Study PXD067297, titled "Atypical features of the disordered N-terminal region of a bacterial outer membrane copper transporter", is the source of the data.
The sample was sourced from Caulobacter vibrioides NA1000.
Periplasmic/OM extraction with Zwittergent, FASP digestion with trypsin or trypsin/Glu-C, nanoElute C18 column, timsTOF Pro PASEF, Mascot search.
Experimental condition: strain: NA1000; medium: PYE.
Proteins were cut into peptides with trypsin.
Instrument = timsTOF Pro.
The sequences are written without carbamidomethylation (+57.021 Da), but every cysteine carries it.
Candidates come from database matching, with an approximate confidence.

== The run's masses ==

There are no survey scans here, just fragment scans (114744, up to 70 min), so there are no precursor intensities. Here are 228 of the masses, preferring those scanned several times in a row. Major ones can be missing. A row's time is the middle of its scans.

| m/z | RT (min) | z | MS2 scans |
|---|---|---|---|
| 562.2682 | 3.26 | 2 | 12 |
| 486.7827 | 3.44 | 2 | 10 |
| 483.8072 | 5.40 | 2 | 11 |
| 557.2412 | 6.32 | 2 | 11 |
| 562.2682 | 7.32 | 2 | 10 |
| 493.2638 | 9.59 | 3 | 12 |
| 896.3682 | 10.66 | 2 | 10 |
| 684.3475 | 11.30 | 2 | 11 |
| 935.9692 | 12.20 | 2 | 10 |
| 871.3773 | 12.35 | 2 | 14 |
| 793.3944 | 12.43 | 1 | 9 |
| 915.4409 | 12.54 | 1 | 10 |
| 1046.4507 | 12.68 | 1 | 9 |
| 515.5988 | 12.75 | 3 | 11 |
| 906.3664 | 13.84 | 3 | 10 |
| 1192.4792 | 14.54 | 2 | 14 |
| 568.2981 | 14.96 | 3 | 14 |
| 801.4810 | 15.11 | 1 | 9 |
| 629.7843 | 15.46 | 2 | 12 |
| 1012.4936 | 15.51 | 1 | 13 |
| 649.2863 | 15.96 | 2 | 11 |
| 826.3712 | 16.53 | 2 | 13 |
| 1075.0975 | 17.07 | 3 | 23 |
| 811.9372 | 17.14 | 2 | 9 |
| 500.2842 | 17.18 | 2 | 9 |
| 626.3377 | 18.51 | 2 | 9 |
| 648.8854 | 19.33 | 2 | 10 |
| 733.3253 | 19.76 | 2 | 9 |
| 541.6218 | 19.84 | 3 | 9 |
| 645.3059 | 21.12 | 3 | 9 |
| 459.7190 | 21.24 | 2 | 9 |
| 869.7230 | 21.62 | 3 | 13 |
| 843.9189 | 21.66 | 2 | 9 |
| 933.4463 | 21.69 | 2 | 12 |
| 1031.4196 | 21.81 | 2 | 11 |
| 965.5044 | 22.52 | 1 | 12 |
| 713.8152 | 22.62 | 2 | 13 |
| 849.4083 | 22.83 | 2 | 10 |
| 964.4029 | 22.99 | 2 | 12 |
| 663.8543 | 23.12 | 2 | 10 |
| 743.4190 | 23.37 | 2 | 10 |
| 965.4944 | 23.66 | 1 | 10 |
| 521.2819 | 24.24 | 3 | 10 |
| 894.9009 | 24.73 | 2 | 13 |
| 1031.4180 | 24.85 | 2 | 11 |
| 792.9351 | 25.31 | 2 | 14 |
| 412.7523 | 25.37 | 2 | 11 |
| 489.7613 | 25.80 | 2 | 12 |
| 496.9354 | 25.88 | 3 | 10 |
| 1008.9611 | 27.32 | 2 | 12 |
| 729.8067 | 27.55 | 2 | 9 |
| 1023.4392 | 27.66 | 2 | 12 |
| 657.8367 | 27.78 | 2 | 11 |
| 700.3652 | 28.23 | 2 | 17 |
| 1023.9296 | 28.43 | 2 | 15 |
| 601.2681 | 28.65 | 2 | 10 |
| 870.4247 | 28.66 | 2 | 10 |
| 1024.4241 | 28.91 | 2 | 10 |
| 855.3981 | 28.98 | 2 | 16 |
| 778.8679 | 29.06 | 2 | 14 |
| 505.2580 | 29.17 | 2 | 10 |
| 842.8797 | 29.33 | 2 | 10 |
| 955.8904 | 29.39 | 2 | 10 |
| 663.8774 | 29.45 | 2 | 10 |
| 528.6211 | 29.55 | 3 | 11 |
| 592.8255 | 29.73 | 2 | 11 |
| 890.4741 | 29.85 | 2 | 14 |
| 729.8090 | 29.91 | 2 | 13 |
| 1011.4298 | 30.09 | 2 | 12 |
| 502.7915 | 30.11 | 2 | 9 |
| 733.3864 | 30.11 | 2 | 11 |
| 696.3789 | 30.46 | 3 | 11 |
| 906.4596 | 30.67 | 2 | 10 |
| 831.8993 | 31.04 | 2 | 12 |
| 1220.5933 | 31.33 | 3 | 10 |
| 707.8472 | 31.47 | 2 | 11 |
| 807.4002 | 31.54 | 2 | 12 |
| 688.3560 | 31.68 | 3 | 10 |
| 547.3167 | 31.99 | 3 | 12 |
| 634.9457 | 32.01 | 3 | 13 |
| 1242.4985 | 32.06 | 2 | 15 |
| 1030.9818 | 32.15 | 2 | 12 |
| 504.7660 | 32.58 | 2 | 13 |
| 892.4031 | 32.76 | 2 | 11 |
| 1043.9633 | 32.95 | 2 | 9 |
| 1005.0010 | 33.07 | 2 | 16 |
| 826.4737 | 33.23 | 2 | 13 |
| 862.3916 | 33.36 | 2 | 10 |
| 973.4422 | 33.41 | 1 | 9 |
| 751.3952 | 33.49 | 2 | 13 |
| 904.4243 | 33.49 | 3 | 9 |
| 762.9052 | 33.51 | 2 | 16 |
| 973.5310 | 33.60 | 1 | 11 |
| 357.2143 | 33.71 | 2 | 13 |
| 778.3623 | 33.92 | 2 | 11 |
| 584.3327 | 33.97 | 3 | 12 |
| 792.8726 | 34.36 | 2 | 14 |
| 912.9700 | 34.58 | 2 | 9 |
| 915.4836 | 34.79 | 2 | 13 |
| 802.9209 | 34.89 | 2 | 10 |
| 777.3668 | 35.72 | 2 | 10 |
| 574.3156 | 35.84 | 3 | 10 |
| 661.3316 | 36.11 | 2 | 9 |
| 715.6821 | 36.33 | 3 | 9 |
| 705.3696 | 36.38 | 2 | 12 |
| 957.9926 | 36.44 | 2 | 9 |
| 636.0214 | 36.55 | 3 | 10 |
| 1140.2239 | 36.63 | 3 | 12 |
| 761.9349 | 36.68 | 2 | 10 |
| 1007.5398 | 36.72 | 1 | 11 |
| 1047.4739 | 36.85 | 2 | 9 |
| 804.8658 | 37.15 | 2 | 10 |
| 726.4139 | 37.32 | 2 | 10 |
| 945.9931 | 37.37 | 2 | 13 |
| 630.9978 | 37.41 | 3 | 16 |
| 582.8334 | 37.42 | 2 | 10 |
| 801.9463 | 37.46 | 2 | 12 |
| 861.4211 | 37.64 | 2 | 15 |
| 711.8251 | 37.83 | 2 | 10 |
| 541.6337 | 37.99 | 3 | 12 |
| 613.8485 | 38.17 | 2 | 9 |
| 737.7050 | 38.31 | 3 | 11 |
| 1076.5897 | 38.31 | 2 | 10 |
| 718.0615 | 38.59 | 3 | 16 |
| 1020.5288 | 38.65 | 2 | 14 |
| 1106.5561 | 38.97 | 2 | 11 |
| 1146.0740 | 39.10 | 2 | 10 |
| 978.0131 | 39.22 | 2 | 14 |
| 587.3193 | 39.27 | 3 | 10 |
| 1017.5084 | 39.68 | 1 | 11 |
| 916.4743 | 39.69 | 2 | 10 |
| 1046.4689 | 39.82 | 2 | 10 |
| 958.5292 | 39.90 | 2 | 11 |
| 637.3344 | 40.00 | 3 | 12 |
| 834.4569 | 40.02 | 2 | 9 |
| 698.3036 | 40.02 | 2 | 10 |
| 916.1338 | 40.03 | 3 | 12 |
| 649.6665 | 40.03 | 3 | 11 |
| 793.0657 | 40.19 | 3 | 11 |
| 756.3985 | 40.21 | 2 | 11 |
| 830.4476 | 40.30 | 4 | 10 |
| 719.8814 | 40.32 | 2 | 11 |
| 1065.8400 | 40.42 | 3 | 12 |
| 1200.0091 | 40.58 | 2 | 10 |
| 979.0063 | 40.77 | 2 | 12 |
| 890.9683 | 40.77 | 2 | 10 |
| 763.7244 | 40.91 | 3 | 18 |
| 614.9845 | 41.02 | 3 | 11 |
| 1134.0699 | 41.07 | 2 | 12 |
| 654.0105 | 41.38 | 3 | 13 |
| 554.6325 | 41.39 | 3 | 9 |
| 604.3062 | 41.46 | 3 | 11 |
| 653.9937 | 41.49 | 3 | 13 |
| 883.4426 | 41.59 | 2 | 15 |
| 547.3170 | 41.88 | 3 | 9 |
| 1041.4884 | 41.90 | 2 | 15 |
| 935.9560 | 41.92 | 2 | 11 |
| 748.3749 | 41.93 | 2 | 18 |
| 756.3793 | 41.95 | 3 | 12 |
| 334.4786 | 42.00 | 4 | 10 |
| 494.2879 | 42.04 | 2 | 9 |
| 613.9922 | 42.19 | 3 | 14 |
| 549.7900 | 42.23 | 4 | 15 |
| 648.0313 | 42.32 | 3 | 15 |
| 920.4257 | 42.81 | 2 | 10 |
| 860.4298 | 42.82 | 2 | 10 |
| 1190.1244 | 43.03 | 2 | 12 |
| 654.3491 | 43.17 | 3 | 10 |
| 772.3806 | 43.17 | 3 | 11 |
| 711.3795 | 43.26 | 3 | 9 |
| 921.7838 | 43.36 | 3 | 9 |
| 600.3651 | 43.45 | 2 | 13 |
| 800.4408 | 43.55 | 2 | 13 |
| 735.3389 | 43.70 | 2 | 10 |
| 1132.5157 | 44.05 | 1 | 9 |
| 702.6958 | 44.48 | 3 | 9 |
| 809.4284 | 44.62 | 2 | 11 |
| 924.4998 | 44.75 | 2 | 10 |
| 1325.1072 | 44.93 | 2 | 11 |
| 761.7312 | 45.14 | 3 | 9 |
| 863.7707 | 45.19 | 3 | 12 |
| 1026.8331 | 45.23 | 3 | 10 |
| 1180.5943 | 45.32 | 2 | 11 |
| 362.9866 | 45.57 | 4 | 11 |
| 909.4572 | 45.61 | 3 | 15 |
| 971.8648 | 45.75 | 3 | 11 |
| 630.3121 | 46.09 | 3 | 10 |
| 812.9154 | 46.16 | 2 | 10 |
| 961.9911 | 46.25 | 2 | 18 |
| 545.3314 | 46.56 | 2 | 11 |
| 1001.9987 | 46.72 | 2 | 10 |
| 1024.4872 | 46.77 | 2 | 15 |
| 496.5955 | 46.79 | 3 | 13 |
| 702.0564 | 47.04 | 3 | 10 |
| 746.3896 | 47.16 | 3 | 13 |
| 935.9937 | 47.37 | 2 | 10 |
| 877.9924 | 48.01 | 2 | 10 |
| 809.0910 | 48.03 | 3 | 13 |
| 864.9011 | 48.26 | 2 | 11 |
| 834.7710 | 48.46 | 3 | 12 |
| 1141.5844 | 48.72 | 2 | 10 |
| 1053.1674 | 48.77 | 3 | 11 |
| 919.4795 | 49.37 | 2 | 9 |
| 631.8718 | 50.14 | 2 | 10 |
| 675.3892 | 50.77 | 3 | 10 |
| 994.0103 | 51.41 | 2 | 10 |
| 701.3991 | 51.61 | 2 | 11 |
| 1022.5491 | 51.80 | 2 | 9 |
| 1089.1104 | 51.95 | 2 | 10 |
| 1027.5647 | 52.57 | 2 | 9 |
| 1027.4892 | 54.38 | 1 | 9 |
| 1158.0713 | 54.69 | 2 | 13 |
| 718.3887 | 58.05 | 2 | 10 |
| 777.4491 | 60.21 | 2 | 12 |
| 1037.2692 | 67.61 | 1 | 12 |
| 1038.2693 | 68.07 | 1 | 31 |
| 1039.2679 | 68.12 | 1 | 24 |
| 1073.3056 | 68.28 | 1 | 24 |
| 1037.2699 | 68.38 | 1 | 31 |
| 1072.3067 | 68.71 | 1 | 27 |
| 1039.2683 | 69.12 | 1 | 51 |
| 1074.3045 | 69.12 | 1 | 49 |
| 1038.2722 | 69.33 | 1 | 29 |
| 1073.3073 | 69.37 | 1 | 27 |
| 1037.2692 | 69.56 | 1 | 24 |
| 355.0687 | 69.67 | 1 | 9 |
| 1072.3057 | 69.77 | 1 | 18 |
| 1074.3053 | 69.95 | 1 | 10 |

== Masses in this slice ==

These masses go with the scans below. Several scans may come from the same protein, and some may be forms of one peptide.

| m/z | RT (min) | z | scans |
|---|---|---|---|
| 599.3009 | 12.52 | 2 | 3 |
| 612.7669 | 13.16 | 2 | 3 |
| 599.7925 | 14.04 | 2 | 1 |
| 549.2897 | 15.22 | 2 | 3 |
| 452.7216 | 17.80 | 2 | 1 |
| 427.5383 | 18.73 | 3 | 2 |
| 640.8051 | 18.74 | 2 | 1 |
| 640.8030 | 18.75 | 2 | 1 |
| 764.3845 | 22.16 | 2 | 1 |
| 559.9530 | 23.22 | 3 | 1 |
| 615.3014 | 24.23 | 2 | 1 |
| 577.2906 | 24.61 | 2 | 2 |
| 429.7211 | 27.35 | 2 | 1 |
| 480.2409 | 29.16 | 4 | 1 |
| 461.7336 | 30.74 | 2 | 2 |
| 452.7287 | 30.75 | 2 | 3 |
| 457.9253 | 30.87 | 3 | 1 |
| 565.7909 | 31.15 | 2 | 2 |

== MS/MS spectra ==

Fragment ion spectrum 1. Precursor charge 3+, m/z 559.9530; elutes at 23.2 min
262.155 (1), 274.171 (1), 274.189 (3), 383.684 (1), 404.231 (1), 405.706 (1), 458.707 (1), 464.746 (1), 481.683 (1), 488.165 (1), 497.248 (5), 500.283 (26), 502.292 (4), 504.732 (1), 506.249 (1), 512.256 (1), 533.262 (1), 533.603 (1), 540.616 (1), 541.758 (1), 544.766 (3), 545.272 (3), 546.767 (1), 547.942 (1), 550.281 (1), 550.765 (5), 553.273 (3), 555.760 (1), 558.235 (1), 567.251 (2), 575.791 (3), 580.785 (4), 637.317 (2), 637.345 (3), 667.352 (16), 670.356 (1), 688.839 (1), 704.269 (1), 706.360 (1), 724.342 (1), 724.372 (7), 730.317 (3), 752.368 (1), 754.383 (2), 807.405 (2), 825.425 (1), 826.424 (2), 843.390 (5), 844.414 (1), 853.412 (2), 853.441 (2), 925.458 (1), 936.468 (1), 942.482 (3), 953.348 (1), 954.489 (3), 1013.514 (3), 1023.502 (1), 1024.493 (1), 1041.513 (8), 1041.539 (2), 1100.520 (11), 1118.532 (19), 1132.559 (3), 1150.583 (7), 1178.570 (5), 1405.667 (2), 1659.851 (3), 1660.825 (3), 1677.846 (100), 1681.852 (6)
ID: GLARPGDWTSHPEVR (confidence 0.99)
From: Dihydroorotase (CCNA_00392, A0A0H3C5S1)
Annotated peaks: {"274.189": "y2", "497.248": "y8-H2O^2", "500.283": "y4", "506.249": "y8^2", "512.256": "b10-H2O^2", "580.785": "b11-H2O^2", "637.345": "y5", "667.352": "b7", "706.360": "y6-H2O", "724.372": "y6", "752.368": "b14^2", "754.383": "y13^2", "807.405": "y7-H2O", "825.425": "y7", "853.441": "b8", "936.468": "b9-H2O", "954.489": "b9", "1013.514": "a10", "1023.502": "b10-H2O", "1024.493": "b10-NH3", "1041.513": "b10", "1150.583": "a11", "1178.570": "b11", "1677.846": "precursor"}

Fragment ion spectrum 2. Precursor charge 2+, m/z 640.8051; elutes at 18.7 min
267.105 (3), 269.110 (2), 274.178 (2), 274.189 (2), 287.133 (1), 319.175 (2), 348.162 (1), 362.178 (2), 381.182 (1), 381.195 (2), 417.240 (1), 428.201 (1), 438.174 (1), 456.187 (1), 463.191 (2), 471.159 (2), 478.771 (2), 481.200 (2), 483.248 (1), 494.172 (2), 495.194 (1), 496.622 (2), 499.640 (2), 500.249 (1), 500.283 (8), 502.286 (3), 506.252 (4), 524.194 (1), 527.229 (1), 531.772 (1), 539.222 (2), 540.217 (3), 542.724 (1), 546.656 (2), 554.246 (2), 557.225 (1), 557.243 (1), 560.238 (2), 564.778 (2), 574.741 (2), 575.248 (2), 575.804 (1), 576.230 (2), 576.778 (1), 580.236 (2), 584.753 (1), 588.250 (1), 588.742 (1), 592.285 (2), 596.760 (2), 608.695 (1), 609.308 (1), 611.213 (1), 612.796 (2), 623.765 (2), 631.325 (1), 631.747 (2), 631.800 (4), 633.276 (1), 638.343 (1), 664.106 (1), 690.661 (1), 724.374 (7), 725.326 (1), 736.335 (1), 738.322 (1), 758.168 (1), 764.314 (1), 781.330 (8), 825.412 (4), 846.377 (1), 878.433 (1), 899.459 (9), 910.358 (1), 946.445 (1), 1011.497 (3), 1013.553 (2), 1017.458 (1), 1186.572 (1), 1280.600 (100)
Against scan 1, this peptide measures about 397.24 Da lighter. The peaks in common include that scan's y2, y4, y6, y7 and y8^2. Shifted by that mass: that scan's b9 to 557.243 (b5 here), b11 to 781.330 (b7 here).
ID: PGDWTSHPEVR (confidence 0.99)
From: Dihydroorotase (CCNA_00392, A0A0H3C5S1)
Annotated peaks: {"274.189": "y2", "319.175": "y5^2", "438.174": "b4-H2O", "456.187": "b4", "483.248": "y4-NH3", "500.283": "y4", "506.252": "y8^2", "539.222": "b5-H2O", "557.243": "b5", "592.285": "y10^2", "631.800": "precursor-H2O^2", "724.374": "y6", "781.330": "b7", "825.412": "y7", "1011.497": "y8", "1280.600": "precursor"}

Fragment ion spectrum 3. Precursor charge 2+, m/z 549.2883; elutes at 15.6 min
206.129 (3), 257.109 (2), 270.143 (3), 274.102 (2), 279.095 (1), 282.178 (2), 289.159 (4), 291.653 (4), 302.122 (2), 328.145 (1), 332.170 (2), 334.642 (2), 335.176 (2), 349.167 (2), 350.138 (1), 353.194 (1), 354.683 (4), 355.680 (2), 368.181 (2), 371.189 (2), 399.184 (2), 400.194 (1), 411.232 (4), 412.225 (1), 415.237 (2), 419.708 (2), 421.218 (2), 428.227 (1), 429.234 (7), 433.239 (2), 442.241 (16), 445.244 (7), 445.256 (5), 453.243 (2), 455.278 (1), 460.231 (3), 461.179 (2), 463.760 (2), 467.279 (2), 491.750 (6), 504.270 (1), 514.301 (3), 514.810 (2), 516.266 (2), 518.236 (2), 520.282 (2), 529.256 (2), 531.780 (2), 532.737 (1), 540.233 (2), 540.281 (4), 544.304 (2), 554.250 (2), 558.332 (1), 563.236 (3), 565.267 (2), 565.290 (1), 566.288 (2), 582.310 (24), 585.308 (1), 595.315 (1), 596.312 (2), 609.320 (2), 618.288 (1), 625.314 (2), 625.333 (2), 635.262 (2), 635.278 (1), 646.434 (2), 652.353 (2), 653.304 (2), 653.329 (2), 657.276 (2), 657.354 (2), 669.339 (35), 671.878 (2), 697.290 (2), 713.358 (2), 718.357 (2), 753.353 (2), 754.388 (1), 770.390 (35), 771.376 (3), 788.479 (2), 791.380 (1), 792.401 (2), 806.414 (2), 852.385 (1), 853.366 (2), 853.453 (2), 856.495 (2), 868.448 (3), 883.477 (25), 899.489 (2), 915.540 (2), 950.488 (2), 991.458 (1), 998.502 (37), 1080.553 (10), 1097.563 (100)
ID: VDLTSHGVNR (confidence 0.99)
From: Dihydroorotase (CCNA_00392, A0A0H3C5S1)
Annotated peaks: {"289.159": "y2", "291.653": "y5^2", "335.176": "y6^2", "355.680": "b7^2", "428.227": "y4-NH3", "429.234": "b4", "433.239": "y8-H2O^2", "442.241": "y8^2", "445.256": "y4", "516.266": "b5", "540.281": "precursor-H2O^2", "565.290": "y5-NH3", "582.310": "y5", "625.333": "a6", "653.329": "b6", "669.339": "y6", "753.353": "y7-NH3", "770.390": "y7", "883.477": "y8", "998.502": "y9", "1097.563": "precursor"}

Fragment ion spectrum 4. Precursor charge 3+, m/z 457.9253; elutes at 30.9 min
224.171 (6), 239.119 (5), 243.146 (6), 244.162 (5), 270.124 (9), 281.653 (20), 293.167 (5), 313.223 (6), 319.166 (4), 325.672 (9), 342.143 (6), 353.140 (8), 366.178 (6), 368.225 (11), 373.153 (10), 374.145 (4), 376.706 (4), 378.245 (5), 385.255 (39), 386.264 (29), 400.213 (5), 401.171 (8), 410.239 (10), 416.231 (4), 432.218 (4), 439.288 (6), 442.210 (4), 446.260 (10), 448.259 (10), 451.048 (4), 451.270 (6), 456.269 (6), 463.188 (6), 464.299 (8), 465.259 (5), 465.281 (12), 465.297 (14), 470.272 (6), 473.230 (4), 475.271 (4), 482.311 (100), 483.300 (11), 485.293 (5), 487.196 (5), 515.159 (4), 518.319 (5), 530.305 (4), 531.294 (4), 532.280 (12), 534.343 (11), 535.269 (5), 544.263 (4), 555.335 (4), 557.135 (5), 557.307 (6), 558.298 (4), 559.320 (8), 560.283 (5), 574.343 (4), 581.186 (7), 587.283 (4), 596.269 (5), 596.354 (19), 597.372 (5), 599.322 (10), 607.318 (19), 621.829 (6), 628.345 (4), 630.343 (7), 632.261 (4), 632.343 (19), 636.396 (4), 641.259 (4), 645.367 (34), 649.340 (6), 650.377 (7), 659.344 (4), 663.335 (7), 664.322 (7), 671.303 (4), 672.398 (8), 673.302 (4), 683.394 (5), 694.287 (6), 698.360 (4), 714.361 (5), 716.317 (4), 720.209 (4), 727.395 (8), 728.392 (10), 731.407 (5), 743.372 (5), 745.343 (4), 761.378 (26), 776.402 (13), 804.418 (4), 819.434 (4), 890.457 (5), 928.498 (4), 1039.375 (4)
ID: LKGFAQMNPPIR (confidence 0.90)
From: Dihydroorotase (CCNA_00392, A0A0H3C5S1)
Annotated peaks: {"224.171": "b2-H2O", "368.225": "y3-NH3", "385.255": "y3", "464.299": "y4-H2O", "465.281": "y4-NH3", "482.311": "y4", "596.354": "y5", "599.322": "b11^2", "628.345": "b6-NH3", "645.367": "b6", "727.395": "y6", "776.402": "b7", "890.457": "b8"}

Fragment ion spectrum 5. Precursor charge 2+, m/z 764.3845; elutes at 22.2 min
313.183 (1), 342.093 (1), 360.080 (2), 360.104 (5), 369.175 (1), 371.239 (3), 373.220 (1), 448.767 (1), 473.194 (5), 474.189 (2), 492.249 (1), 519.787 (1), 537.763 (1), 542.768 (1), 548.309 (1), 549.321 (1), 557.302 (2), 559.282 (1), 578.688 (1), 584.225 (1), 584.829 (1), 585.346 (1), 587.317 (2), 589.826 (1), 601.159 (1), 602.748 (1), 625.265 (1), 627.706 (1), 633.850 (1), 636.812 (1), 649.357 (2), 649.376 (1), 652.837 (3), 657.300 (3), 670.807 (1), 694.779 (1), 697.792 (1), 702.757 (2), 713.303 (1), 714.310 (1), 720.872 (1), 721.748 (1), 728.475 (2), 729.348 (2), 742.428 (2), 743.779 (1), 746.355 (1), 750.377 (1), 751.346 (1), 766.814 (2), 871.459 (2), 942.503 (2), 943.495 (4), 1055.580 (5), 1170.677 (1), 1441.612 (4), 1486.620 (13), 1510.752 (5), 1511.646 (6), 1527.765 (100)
ID: DDEIIAEGKGEPVR (confidence 0.99)
From: Dihydroorotase (CCNA_00392, A0A0H3C5S1)
Annotated peaks: {"342.093": "b3-H2O", "360.104": "b3", "371.239": "y3", "473.194": "b4", "519.787": "y10-NH3^2", "557.302": "y5", "584.829": "y11^2", "649.357": "y12^2", "657.300": "b6", "742.428": "y7", "871.459": "y8", "942.503": "y9", "1055.580": "y10", "1527.765": "precursor"}

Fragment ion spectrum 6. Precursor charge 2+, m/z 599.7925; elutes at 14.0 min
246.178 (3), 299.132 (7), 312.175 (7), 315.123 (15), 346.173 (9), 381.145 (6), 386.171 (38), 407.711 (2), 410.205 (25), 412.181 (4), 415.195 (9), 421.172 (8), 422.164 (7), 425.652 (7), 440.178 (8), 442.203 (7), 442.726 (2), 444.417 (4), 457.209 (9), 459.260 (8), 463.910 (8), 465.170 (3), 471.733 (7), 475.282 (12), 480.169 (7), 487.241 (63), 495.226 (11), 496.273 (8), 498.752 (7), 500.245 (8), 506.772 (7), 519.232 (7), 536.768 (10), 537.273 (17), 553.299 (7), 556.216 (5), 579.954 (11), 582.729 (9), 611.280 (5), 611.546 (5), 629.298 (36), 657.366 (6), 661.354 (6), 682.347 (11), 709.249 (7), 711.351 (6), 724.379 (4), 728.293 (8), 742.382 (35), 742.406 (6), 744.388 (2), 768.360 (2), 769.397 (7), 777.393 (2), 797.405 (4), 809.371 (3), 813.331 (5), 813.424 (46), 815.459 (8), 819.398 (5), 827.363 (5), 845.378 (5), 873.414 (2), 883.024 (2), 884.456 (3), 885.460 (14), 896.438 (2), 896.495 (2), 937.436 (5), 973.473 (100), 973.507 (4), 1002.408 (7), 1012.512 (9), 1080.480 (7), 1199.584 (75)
ID: DAQAALQ(deam)STHR (confidence 0.98)
From: Dihydroorotase (CCNA_00392, A0A0H3C5S1)
Annotated peaks: {"312.175": "y2", "386.171": "b4", "440.178": "b5-NH3", "442.726": "y8^2", "457.209": "b5", "611.280": "y5-H2O", "629.298": "y5", "724.379": "y6-H2O", "742.382": "y6", "768.360": "b8-H2O", "813.424": "y7", "884.456": "y8", "1012.512": "y9"}

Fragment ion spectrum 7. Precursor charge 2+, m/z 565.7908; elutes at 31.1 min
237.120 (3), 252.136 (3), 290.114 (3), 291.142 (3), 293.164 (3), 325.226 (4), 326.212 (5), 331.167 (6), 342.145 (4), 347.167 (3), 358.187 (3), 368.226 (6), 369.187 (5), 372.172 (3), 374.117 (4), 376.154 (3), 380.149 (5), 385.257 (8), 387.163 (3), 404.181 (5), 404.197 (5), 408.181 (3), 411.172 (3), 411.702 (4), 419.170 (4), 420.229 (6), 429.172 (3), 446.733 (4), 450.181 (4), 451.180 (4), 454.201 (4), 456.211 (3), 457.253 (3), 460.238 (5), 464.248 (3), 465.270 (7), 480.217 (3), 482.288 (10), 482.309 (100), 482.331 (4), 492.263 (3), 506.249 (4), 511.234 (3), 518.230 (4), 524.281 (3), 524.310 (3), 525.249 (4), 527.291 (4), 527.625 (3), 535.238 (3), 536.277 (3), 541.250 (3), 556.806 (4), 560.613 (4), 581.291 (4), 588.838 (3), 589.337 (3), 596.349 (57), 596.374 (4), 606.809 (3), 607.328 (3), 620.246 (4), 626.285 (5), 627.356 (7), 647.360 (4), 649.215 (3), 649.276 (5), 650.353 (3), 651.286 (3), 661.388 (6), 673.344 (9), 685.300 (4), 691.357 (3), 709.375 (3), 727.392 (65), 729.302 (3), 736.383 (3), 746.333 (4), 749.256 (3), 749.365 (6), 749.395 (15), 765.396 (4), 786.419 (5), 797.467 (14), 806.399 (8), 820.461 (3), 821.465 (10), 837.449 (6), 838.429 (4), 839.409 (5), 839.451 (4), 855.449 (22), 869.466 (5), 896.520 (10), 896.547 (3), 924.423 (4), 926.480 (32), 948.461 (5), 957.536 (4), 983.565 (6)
Against scan 4, the neutral mass is about 241.19 Da lighter. The peaks in common include that scan's y3, y4, y5 and y6. Moved by the same mass: that scan's b8 to 649.276 (b6 here).
ID: GFAQMNPPIR (confidence 0.99)
From: Dihydroorotase (CCNA_00392, A0A0H3C5S1)
Annotated peaks: {"368.226": "y3-NH3", "385.257": "y3", "387.163": "b4-NH3", "404.197": "b4", "482.309": "y4", "535.238": "b5", "596.349": "y5", "649.276": "b6", "727.392": "y6", "729.302": "b7-NH3", "746.333": "b7", "838.429": "y7-NH3", "855.449": "y7", "926.480": "y8"}

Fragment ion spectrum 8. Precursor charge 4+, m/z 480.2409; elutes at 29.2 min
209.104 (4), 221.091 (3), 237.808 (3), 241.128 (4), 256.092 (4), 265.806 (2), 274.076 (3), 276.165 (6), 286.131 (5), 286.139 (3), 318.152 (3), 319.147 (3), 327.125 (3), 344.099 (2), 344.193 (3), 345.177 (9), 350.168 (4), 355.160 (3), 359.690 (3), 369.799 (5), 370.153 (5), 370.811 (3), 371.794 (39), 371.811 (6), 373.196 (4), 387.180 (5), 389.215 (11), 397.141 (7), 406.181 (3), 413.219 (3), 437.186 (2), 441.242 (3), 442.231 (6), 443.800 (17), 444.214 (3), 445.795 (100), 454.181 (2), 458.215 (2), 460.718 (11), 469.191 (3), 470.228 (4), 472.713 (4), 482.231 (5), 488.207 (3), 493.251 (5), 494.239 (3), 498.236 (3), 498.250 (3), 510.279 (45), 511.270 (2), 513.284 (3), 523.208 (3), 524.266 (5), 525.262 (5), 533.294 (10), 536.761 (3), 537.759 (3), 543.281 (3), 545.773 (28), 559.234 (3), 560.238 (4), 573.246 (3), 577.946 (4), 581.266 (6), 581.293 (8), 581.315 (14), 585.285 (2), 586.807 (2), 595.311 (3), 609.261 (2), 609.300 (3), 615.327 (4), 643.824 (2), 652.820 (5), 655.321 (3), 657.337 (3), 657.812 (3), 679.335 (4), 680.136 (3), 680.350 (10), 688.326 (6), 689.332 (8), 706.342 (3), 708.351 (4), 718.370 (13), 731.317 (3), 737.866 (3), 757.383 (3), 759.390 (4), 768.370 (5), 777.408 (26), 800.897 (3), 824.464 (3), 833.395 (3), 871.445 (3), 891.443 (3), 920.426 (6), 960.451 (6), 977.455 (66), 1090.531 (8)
ID: GIDTGVADVIGSDHAPHTR (confidence 0.99)
From: Dihydroorotase (CCNA_00392, A0A0H3C5S1)
Annotated peaks: {"276.165": "y2", "286.139": "b3", "359.690": "y6^2", "413.219": "y3", "444.214": "b5", "460.718": "y8^2", "493.251": "y4-NH3", "510.279": "y4", "525.262": "b6-H2O", "536.761": "y10-H2O^2", "543.281": "b6", "545.773": "y10^2", "581.315": "y5", "595.311": "y11^2", "643.824": "y12-H2O^2", "652.820": "y12^2", "679.335": "y13-H2O^2", "688.326": "y13^2", "718.370": "y6", "737.866": "y14^2", "757.383": "y15-H2O^2", "833.395": "y7", "920.426": "y8", "977.455": "y9", "1090.531": "y10"}

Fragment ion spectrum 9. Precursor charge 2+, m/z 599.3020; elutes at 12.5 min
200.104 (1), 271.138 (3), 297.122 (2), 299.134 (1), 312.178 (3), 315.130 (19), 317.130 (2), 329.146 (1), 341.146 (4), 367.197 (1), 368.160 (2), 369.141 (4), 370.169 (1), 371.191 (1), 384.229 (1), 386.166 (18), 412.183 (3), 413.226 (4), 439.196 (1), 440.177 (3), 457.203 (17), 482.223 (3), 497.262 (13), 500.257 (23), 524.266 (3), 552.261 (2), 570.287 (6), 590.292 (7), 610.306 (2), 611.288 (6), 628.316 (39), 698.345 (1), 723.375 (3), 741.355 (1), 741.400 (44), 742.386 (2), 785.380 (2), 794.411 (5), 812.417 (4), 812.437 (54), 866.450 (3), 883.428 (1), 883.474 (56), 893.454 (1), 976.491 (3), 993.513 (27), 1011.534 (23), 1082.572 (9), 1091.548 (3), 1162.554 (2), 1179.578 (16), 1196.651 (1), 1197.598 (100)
Compared with scan 6, the neutral mass is about 0.98 Da lighter. The peaks in common include that scan's b4, b5 and y2. Moved by the same mass: that scan's y5 to 628.316, y6 to 741.400, y7 to 812.437, y8 to 883.474, y9 to 1011.534.
ID: DAQAALQSTHR (confidence 0.99)
From: Dihydroorotase (CCNA_00392, A0A0H3C5S1)
Annotated peaks: {"200.104": "internal AQ", "271.138": "internal AQA", "297.122": "b3-H2O", "312.178": "y2", "315.130": "b3", "368.160": "b4-H2O", "369.141": "b4-NH3", "386.166": "b4", "413.226": "y3", "439.196": "b5-H2O", "440.177": "b5-NH3", "457.203": "b5", "497.262": "y9-H2O^2", "500.257": "y4", "570.287": "b6", "590.292": "precursor-H2O^2", "610.306": "y5-H2O", "611.288": "y5-NH3", "628.316": "y5", "698.345": "b7", "741.400": "y6", "785.380": "b8", "812.437": "y7", "866.450": "y8-NH3", "883.474": "y8", "993.513": "y9-H2O", "1011.534": "y9", "1082.572": "y10", "1197.598": "precursor"}

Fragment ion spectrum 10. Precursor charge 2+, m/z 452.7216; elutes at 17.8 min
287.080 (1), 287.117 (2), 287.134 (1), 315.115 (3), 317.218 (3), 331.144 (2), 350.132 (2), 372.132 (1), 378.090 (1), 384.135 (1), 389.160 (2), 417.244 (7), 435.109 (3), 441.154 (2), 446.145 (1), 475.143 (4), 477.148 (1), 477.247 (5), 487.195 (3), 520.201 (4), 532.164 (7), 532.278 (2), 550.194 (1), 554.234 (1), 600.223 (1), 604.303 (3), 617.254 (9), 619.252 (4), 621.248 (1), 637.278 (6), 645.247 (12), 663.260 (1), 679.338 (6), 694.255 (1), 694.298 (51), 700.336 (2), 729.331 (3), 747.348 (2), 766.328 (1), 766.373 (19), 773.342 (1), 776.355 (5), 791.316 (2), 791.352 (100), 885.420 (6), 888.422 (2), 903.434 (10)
ID: LPGCCGIK (confidence 0.99)
From: Dihydroorotase (CCNA_00392, A0A0H3C5S1)
Annotated peaks: {"317.218": "y3", "331.144": "internal CGI", "378.090": "internal GCC", "435.109": "internal GCCG", "475.143": "internal PGCC", "477.247": "y4", "532.164": "internal PGCCG", "617.254": "a6", "637.278": "y5", "645.247": "b6", "694.298": "y6", "791.352": "y7"}
Another precursor seems to contribute: HSFDLER (2+, m/z 452.22): y3 417.244, b4 487.195, y5 679.338, y6 766.373

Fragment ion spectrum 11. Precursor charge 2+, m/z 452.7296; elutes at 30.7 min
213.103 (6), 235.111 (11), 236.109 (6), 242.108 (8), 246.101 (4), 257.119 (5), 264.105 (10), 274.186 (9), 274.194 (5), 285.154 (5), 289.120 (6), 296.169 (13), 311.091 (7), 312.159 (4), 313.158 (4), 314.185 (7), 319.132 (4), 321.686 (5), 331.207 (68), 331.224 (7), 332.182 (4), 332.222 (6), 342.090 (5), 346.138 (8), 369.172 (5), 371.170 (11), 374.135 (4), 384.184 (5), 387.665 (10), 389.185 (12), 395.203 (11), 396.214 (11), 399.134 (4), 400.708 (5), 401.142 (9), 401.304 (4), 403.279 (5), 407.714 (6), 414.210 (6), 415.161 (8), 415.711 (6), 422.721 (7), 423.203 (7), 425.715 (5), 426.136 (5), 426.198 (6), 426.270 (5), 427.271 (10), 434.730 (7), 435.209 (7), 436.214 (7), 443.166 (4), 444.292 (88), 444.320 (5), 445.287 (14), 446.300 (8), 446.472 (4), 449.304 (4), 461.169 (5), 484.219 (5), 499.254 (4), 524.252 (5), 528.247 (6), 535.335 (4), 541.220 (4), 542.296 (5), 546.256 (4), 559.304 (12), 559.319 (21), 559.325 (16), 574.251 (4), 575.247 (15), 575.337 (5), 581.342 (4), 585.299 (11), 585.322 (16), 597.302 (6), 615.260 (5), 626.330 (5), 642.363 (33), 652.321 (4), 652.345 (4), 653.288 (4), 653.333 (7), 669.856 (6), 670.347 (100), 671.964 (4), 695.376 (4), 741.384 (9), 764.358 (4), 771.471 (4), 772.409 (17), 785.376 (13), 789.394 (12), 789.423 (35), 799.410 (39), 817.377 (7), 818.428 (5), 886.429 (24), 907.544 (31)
ID: DFT(-h2o)DIGVR (confidence 0.90)
From: Dihydroorotase (CCNA_00392, A0A0H3C5S1)
Annotated peaks: {"235.111": "a2", "274.186": "y2", "314.185": "y3-NH3", "321.686": "y6^2", "331.207": "y3", "346.138": "b3", "427.271": "y4-NH3", "444.292": "y4", "461.169": "b4", "542.296": "y5-NH3", "546.256": "a5", "559.319": "y5", "574.251": "b5", "642.363": "y6", "772.409": "y7-NH3", "789.423": "y7"}

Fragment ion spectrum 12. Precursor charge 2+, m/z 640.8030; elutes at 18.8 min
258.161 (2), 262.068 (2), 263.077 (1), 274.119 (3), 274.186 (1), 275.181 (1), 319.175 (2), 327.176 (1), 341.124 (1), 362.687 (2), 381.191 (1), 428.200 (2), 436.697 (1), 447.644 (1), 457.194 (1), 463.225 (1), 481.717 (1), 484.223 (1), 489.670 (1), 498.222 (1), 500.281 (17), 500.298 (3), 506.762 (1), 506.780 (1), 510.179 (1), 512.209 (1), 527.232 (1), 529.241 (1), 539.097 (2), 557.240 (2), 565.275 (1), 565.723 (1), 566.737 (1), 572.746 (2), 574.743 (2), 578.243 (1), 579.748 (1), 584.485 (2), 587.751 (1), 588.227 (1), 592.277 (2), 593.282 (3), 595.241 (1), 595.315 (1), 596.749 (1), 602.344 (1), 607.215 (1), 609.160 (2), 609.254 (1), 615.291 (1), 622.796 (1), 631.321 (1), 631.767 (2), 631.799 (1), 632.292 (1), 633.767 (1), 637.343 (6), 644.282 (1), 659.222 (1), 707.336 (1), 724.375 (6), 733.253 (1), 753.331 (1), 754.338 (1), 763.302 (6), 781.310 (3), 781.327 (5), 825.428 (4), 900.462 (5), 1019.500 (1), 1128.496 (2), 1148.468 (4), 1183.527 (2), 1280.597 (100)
The same precursor as scan 2 and at about the same time. The peaks in common include scan 2's b5, b7, y2, y4, y5^2, y6, y7 and y10^2.
ID: PGDWTSHPEVR (confidence 0.99)
From: Dihydroorotase (CCNA_00392, A0A0H3C5S1)
Annotated peaks: {"274.186": "y2", "319.175": "y5^2", "362.687": "y6^2", "500.281": "y4", "529.241": "a5", "557.240": "b5", "592.277": "y10^2", "631.799": "precursor-H2O^2", "632.292": "precursor-NH3^2", "637.343": "y5", "707.336": "y6-NH3", "724.375": "y6", "753.331": "a7", "763.302": "b7-H2O", "781.327": "b7", "825.428": "y7", "1183.527": "y10", "1280.597": "precursor"}

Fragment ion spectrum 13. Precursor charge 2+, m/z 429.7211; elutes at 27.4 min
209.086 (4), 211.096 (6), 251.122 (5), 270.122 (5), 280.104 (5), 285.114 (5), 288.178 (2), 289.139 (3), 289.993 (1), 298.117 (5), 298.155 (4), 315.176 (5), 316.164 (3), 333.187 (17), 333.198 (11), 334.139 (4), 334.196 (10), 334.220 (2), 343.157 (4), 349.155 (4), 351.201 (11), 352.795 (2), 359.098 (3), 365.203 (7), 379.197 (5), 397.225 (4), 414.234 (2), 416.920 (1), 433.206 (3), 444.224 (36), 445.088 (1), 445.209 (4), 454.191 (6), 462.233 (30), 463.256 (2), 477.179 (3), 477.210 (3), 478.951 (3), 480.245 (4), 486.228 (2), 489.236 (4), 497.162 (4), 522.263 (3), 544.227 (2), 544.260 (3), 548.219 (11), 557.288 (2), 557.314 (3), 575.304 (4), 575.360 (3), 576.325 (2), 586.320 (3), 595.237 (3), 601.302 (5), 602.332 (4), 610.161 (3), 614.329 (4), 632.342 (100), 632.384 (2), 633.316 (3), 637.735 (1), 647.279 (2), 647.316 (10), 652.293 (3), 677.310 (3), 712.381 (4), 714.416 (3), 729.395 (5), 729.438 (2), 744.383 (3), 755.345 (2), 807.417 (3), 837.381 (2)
ID: EPGLEWK (confidence 0.85)
From: Dihydroorotase (CCNA_00392, A0A0H3C5S1)
Annotated peaks: {"316.164": "y2-NH3", "333.187": "y2", "365.203": "y6^2", "379.197": "b4-H2O", "444.224": "y3-H2O", "445.209": "y3-NH3", "462.233": "y3", "557.314": "y4-H2O", "614.329": "y5-H2O", "632.342": "y5", "729.395": "y6"}

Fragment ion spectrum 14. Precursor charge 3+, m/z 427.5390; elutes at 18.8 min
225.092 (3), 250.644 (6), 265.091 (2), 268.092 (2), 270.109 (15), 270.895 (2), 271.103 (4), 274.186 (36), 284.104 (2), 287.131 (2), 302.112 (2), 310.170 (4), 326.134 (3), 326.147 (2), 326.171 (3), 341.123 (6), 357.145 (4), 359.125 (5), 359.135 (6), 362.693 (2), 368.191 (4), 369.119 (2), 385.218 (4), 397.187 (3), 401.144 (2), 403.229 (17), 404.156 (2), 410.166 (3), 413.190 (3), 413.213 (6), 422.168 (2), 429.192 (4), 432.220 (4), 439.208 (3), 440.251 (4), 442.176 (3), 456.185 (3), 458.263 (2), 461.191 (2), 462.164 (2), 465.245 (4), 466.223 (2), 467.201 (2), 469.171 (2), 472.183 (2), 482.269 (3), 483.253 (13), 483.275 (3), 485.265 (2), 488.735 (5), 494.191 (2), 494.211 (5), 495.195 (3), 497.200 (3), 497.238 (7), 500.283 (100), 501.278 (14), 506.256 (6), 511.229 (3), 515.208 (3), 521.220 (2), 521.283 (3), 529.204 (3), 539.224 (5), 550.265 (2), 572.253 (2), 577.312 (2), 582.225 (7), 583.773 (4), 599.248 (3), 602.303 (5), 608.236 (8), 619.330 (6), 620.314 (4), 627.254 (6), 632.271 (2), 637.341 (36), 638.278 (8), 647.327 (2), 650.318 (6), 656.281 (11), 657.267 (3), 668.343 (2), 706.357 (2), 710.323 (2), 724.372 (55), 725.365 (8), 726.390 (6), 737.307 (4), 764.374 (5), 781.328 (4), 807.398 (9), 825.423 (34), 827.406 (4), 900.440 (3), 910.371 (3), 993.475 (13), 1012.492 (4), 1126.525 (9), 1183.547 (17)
The same neutral mass as scan 2, in a different charge state and at about the same time. The peaks in common include that scan's b4, b7, y2, y4, y6, y7 and y8^2.
ID: PGDWTSHPEVR (confidence 0.99)
From: Dihydroorotase (CCNA_00392, A0A0H3C5S1)
Annotated peaks: {"250.644": "y4^2", "270.109": "b3", "274.186": "y2", "302.112": "internal DW", "310.170": "y5-H2O^2", "326.147": "internal TSH", "326.171": "internal PEV", "359.135": "internal GDW", "362.693": "y6^2", "385.218": "y3-H2O", "403.229": "y3", "413.213": "y7^2", "456.185": "b4", "482.269": "y4-H2O", "483.253": "y4-NH3", "500.283": "y4", "506.256": "y8^2", "539.224": "b5-H2O", "619.330": "y5-H2O", "620.314": "y5-NH3", "637.341": "y5", "706.357": "y6-H2O", "724.372": "y6", "781.328": "b7", "807.398": "y7-H2O", "825.423": "y7", "993.475": "y8-H2O", "1126.525": "y9", "1183.547": "y10"}

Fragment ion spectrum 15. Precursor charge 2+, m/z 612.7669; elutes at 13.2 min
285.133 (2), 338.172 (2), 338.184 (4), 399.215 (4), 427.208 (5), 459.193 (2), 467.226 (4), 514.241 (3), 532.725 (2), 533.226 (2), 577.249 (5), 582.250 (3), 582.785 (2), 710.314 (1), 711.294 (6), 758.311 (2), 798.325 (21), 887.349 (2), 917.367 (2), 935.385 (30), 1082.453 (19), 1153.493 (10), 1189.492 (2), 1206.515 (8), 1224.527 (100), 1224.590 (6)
ID: AAFHSEDEYR (confidence 0.99)
From: Dihydroorotase (CCNA_00392, A0A0H3C5S1)
Annotated peaks: {"285.133": "internal FH", "338.184": "y2", "399.215": "a4", "427.208": "b4", "459.193": "y7-H2O^2", "467.226": "y3", "514.241": "b5", "532.725": "y8-H2O^2", "533.226": "y8-H2O^2 M+1", "577.249": "y9^2", "582.250": "y4", "711.294": "y5", "758.311": "b7", "798.325": "y6", "887.349": "b8", "917.367": "y7-H2O", "935.385": "y7", "1082.453": "y8", "1153.493": "y9", "1224.527": "precursor"}

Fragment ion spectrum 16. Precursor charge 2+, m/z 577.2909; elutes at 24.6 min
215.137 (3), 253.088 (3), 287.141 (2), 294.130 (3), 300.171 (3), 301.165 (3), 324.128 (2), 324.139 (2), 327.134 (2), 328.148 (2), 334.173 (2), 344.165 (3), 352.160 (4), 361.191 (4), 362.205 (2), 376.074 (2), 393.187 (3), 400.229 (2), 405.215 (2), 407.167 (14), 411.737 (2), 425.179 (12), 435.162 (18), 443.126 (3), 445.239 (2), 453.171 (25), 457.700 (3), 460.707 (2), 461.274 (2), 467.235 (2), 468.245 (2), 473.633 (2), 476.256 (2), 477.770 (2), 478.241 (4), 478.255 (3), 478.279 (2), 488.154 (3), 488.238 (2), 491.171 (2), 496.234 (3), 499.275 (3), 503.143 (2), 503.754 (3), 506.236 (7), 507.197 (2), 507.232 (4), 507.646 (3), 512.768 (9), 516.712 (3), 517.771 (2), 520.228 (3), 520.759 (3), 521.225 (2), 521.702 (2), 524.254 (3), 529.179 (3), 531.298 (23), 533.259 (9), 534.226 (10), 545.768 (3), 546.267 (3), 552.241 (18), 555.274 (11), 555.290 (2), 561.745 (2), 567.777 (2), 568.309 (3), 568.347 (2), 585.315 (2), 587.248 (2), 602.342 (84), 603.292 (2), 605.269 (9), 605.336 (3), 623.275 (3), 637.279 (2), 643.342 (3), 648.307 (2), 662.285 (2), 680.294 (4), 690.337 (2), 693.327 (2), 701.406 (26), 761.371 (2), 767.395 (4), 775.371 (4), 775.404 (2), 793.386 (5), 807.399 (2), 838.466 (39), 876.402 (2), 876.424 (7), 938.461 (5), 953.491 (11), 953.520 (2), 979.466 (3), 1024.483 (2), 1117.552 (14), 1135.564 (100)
ID: EADHVAGIWR (confidence 0.99)
From: Dihydroorotase (CCNA_00392, A0A0H3C5S1)
Annotated peaks: {"300.171": "internal IW", "324.128": "internal ADH", "352.160": "internal DHV", "425.179": "a4", "435.162": "b4-H2O", "453.171": "b4", "468.245": "y8-H2O^2", "512.768": "y9^2", "531.298": "y4", "534.226": "b5-H2O", "552.241": "b5", "585.315": "y5-NH3", "602.342": "y5", "605.269": "b6-H2O", "623.275": "b6", "662.285": "b7-H2O", "680.294": "b7", "701.406": "y6", "775.371": "b8-H2O", "793.386": "b8", "838.466": "y7", "953.491": "y8", "979.466": "b9"}

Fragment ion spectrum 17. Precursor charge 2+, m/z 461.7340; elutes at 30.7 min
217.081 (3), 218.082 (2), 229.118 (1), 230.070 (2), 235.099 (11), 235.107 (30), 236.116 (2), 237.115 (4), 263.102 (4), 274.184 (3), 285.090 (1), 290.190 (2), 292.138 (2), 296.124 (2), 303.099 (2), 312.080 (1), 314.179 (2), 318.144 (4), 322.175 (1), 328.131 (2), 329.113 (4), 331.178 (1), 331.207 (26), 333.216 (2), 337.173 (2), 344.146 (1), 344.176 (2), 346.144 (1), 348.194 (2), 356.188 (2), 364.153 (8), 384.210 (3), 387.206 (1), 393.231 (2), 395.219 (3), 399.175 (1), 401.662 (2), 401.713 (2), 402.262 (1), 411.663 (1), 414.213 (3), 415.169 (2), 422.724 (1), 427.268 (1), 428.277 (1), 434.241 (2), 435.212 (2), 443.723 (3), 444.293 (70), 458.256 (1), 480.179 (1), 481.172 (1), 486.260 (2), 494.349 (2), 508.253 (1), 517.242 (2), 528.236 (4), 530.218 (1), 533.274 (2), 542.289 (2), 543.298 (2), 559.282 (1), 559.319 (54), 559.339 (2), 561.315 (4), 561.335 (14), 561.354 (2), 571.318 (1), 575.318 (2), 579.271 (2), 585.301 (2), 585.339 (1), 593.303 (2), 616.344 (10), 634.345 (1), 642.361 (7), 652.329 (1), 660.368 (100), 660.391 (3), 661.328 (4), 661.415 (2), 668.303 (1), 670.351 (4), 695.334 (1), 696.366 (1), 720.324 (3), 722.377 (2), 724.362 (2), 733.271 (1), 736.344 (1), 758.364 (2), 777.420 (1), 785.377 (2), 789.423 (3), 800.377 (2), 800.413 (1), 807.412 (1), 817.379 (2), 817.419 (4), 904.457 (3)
Compared with scan 11, the neutral mass is about 18.01 Da heavier. Recurring here: scan 11's y2, y3, y4 and y5. Moved by the same mass: that scan's b3 to 364.153, y6 to 660.368.
ID: DFTDIGVR (confidence 0.99)
From: Dihydroorotase (CCNA_00392, A0A0H3C5S1)
Annotated peaks: {"217.081": "internal TD", "229.118": "internal DI", "235.107": "a2", "263.102": "b2", "274.184": "y2", "314.179": "y3-NH3", "322.175": "y6-NH3^2", "331.207": "y3", "346.144": "b3-H2O", "364.153": "b3", "395.219": "y7-H2O^2", "427.268": "y4-NH3", "444.293": "y4", "542.289": "y5-NH3", "559.319": "y5", "642.361": "y6-H2O", "660.368": "y6", "789.423": "y7-H2O"}

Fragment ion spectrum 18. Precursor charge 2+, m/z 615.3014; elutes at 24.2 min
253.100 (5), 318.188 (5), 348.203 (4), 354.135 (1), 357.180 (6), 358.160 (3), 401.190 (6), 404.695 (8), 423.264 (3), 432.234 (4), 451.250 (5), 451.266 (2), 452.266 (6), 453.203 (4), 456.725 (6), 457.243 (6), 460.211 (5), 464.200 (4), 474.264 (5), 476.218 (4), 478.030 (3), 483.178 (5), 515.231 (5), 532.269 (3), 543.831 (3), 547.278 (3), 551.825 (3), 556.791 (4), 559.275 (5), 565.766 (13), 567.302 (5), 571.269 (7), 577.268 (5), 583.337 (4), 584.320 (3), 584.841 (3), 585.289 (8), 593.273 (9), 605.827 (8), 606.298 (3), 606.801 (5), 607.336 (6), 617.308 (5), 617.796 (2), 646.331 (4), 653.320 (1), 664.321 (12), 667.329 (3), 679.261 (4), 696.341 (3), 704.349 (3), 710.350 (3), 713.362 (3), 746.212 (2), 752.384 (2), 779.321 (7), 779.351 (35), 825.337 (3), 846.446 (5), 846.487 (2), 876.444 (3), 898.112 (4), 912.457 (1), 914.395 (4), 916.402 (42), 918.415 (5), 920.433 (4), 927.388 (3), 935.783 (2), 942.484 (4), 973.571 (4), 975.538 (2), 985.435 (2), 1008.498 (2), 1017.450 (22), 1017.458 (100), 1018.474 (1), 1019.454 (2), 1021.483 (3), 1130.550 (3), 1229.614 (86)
ID: VITHDWMATR (confidence 0.90)
From: Dihydroorotase (CCNA_00392, A0A0H3C5S1)
Annotated peaks: {"451.266": "b4", "565.766": "y9^2", "606.298": "precursor-H2O^2", "606.801": "precursor-NH3^2", "664.321": "y5", "752.384": "b6", "779.351": "y6", "916.402": "y7", "1017.458": "y8", "1130.550": "y9", "1229.614": "precursor"}

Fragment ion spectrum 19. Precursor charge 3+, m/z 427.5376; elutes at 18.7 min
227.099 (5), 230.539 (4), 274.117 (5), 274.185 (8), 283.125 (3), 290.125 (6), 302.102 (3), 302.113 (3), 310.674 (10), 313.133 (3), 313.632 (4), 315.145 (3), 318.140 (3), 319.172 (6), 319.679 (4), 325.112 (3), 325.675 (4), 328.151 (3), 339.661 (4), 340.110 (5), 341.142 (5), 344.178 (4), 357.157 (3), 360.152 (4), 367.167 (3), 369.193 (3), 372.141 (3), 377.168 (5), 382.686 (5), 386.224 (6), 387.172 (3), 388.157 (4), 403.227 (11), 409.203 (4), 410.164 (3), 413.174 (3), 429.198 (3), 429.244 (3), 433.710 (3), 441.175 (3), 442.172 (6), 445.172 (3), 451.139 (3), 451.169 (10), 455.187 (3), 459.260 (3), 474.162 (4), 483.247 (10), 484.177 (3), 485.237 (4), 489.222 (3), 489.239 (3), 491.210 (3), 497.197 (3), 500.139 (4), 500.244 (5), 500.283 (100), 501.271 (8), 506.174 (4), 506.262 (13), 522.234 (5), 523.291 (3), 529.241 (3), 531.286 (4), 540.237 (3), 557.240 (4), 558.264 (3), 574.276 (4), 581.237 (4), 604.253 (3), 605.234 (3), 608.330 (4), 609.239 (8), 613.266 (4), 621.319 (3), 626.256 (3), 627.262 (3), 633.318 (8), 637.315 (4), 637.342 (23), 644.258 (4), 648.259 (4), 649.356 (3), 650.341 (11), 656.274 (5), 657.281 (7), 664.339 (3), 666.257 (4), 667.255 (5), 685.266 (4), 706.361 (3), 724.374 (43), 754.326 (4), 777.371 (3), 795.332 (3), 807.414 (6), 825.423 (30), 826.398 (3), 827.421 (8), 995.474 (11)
The same neutral mass as scan 12, in a different charge state and at about the same time. The peaks in common include that scan's b5, y2, y4, y5, y5^2, y6 and y7.
ID: PGDWTSHPEVR (confidence 0.99)
From: Dihydroorotase (CCNA_00392, A0A0H3C5S1)
Annotated peaks: {"274.117": "internal DW-CO", "274.185": "y2", "302.113": "internal DW", "319.172": "y5^2", "403.227": "y3", "483.247": "y4-NH3", "500.283": "y4", "506.262": "y8^2", "529.241": "a5", "557.240": "b5", "626.256": "b6-H2O", "637.342": "y5", "644.258": "b6", "706.361": "y6-H2O", "724.374": "y6", "807.414": "y7-H2O", "825.423": "y7"}

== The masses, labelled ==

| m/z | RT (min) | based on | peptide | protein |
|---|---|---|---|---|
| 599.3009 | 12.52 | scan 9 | DAQAALQSTHR | Dihydroorotase (A0A0H3C5S1) |
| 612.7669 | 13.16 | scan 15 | AAFHSEDEYR | Dihydroorotase (A0A0H3C5S1) |
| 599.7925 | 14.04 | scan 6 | DAQAALQ(deam)STHR | Dihydroorotase (A0A0H3C5S1) |
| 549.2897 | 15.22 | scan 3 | VDLTSHGVNR | Dihydroorotase (A0A0H3C5S1) |
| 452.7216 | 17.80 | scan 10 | LPGCCGIK | Dihydroorotase (A0A0H3C5S1) |
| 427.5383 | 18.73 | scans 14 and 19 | PGDWTSHPEVR | Dihydroorotase (A0A0H3C5S1) |
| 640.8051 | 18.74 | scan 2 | PGDWTSHPEVR | Dihydroorotase (A0A0H3C5S1) |
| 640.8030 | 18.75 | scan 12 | PGDWTSHPEVR | Dihydroorotase (A0A0H3C5S1) |
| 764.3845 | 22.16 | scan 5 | DDEIIAEGKGEPVR | Dihydroorotase (A0A0H3C5S1) |
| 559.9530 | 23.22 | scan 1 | GLARPGDWTSHPEVR | Dihydroorotase (A0A0H3C5S1) |
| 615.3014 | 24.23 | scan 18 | VITHDWMATR | Dihydroorotase (A0A0H3C5S1) |
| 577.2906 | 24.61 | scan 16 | EADHVAGIWR | Dihydroorotase (A0A0H3C5S1) |
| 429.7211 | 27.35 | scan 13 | EPGLEWK | Dihydroorotase (A0A0H3C5S1) |
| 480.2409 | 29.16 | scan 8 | GIDTGVADVIGSDHAPHTR | Dihydroorotase (A0A0H3C5S1) |
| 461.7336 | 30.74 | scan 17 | DFTDIGVR | Dihydroorotase (A0A0H3C5S1) |
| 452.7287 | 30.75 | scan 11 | DFT(-h2o)DIGVR | Dihydroorotase (A0A0H3C5S1) |
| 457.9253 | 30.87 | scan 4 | LKGFAQMNPPIR | Dihydroorotase (A0A0H3C5S1) |
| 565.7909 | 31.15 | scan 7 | GFAQMNPPIR | Dihydroorotase (A0A0H3C5S1) |

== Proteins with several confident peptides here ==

- Scans 1, 2, 3, 4, 5, 6, 7, 8, 9, 10, 11, 12, 13, 14, 15, 16, 17, 18 and 19: 14 peptides of Dihydroorotase (CCNA_00392, A0A0H3C5S1). These scans cover residues 21-28, 67-73, 142-149, 178-187, 193-218, 271-311, 350-359, 387-396 and 424-437 of its 444 residues.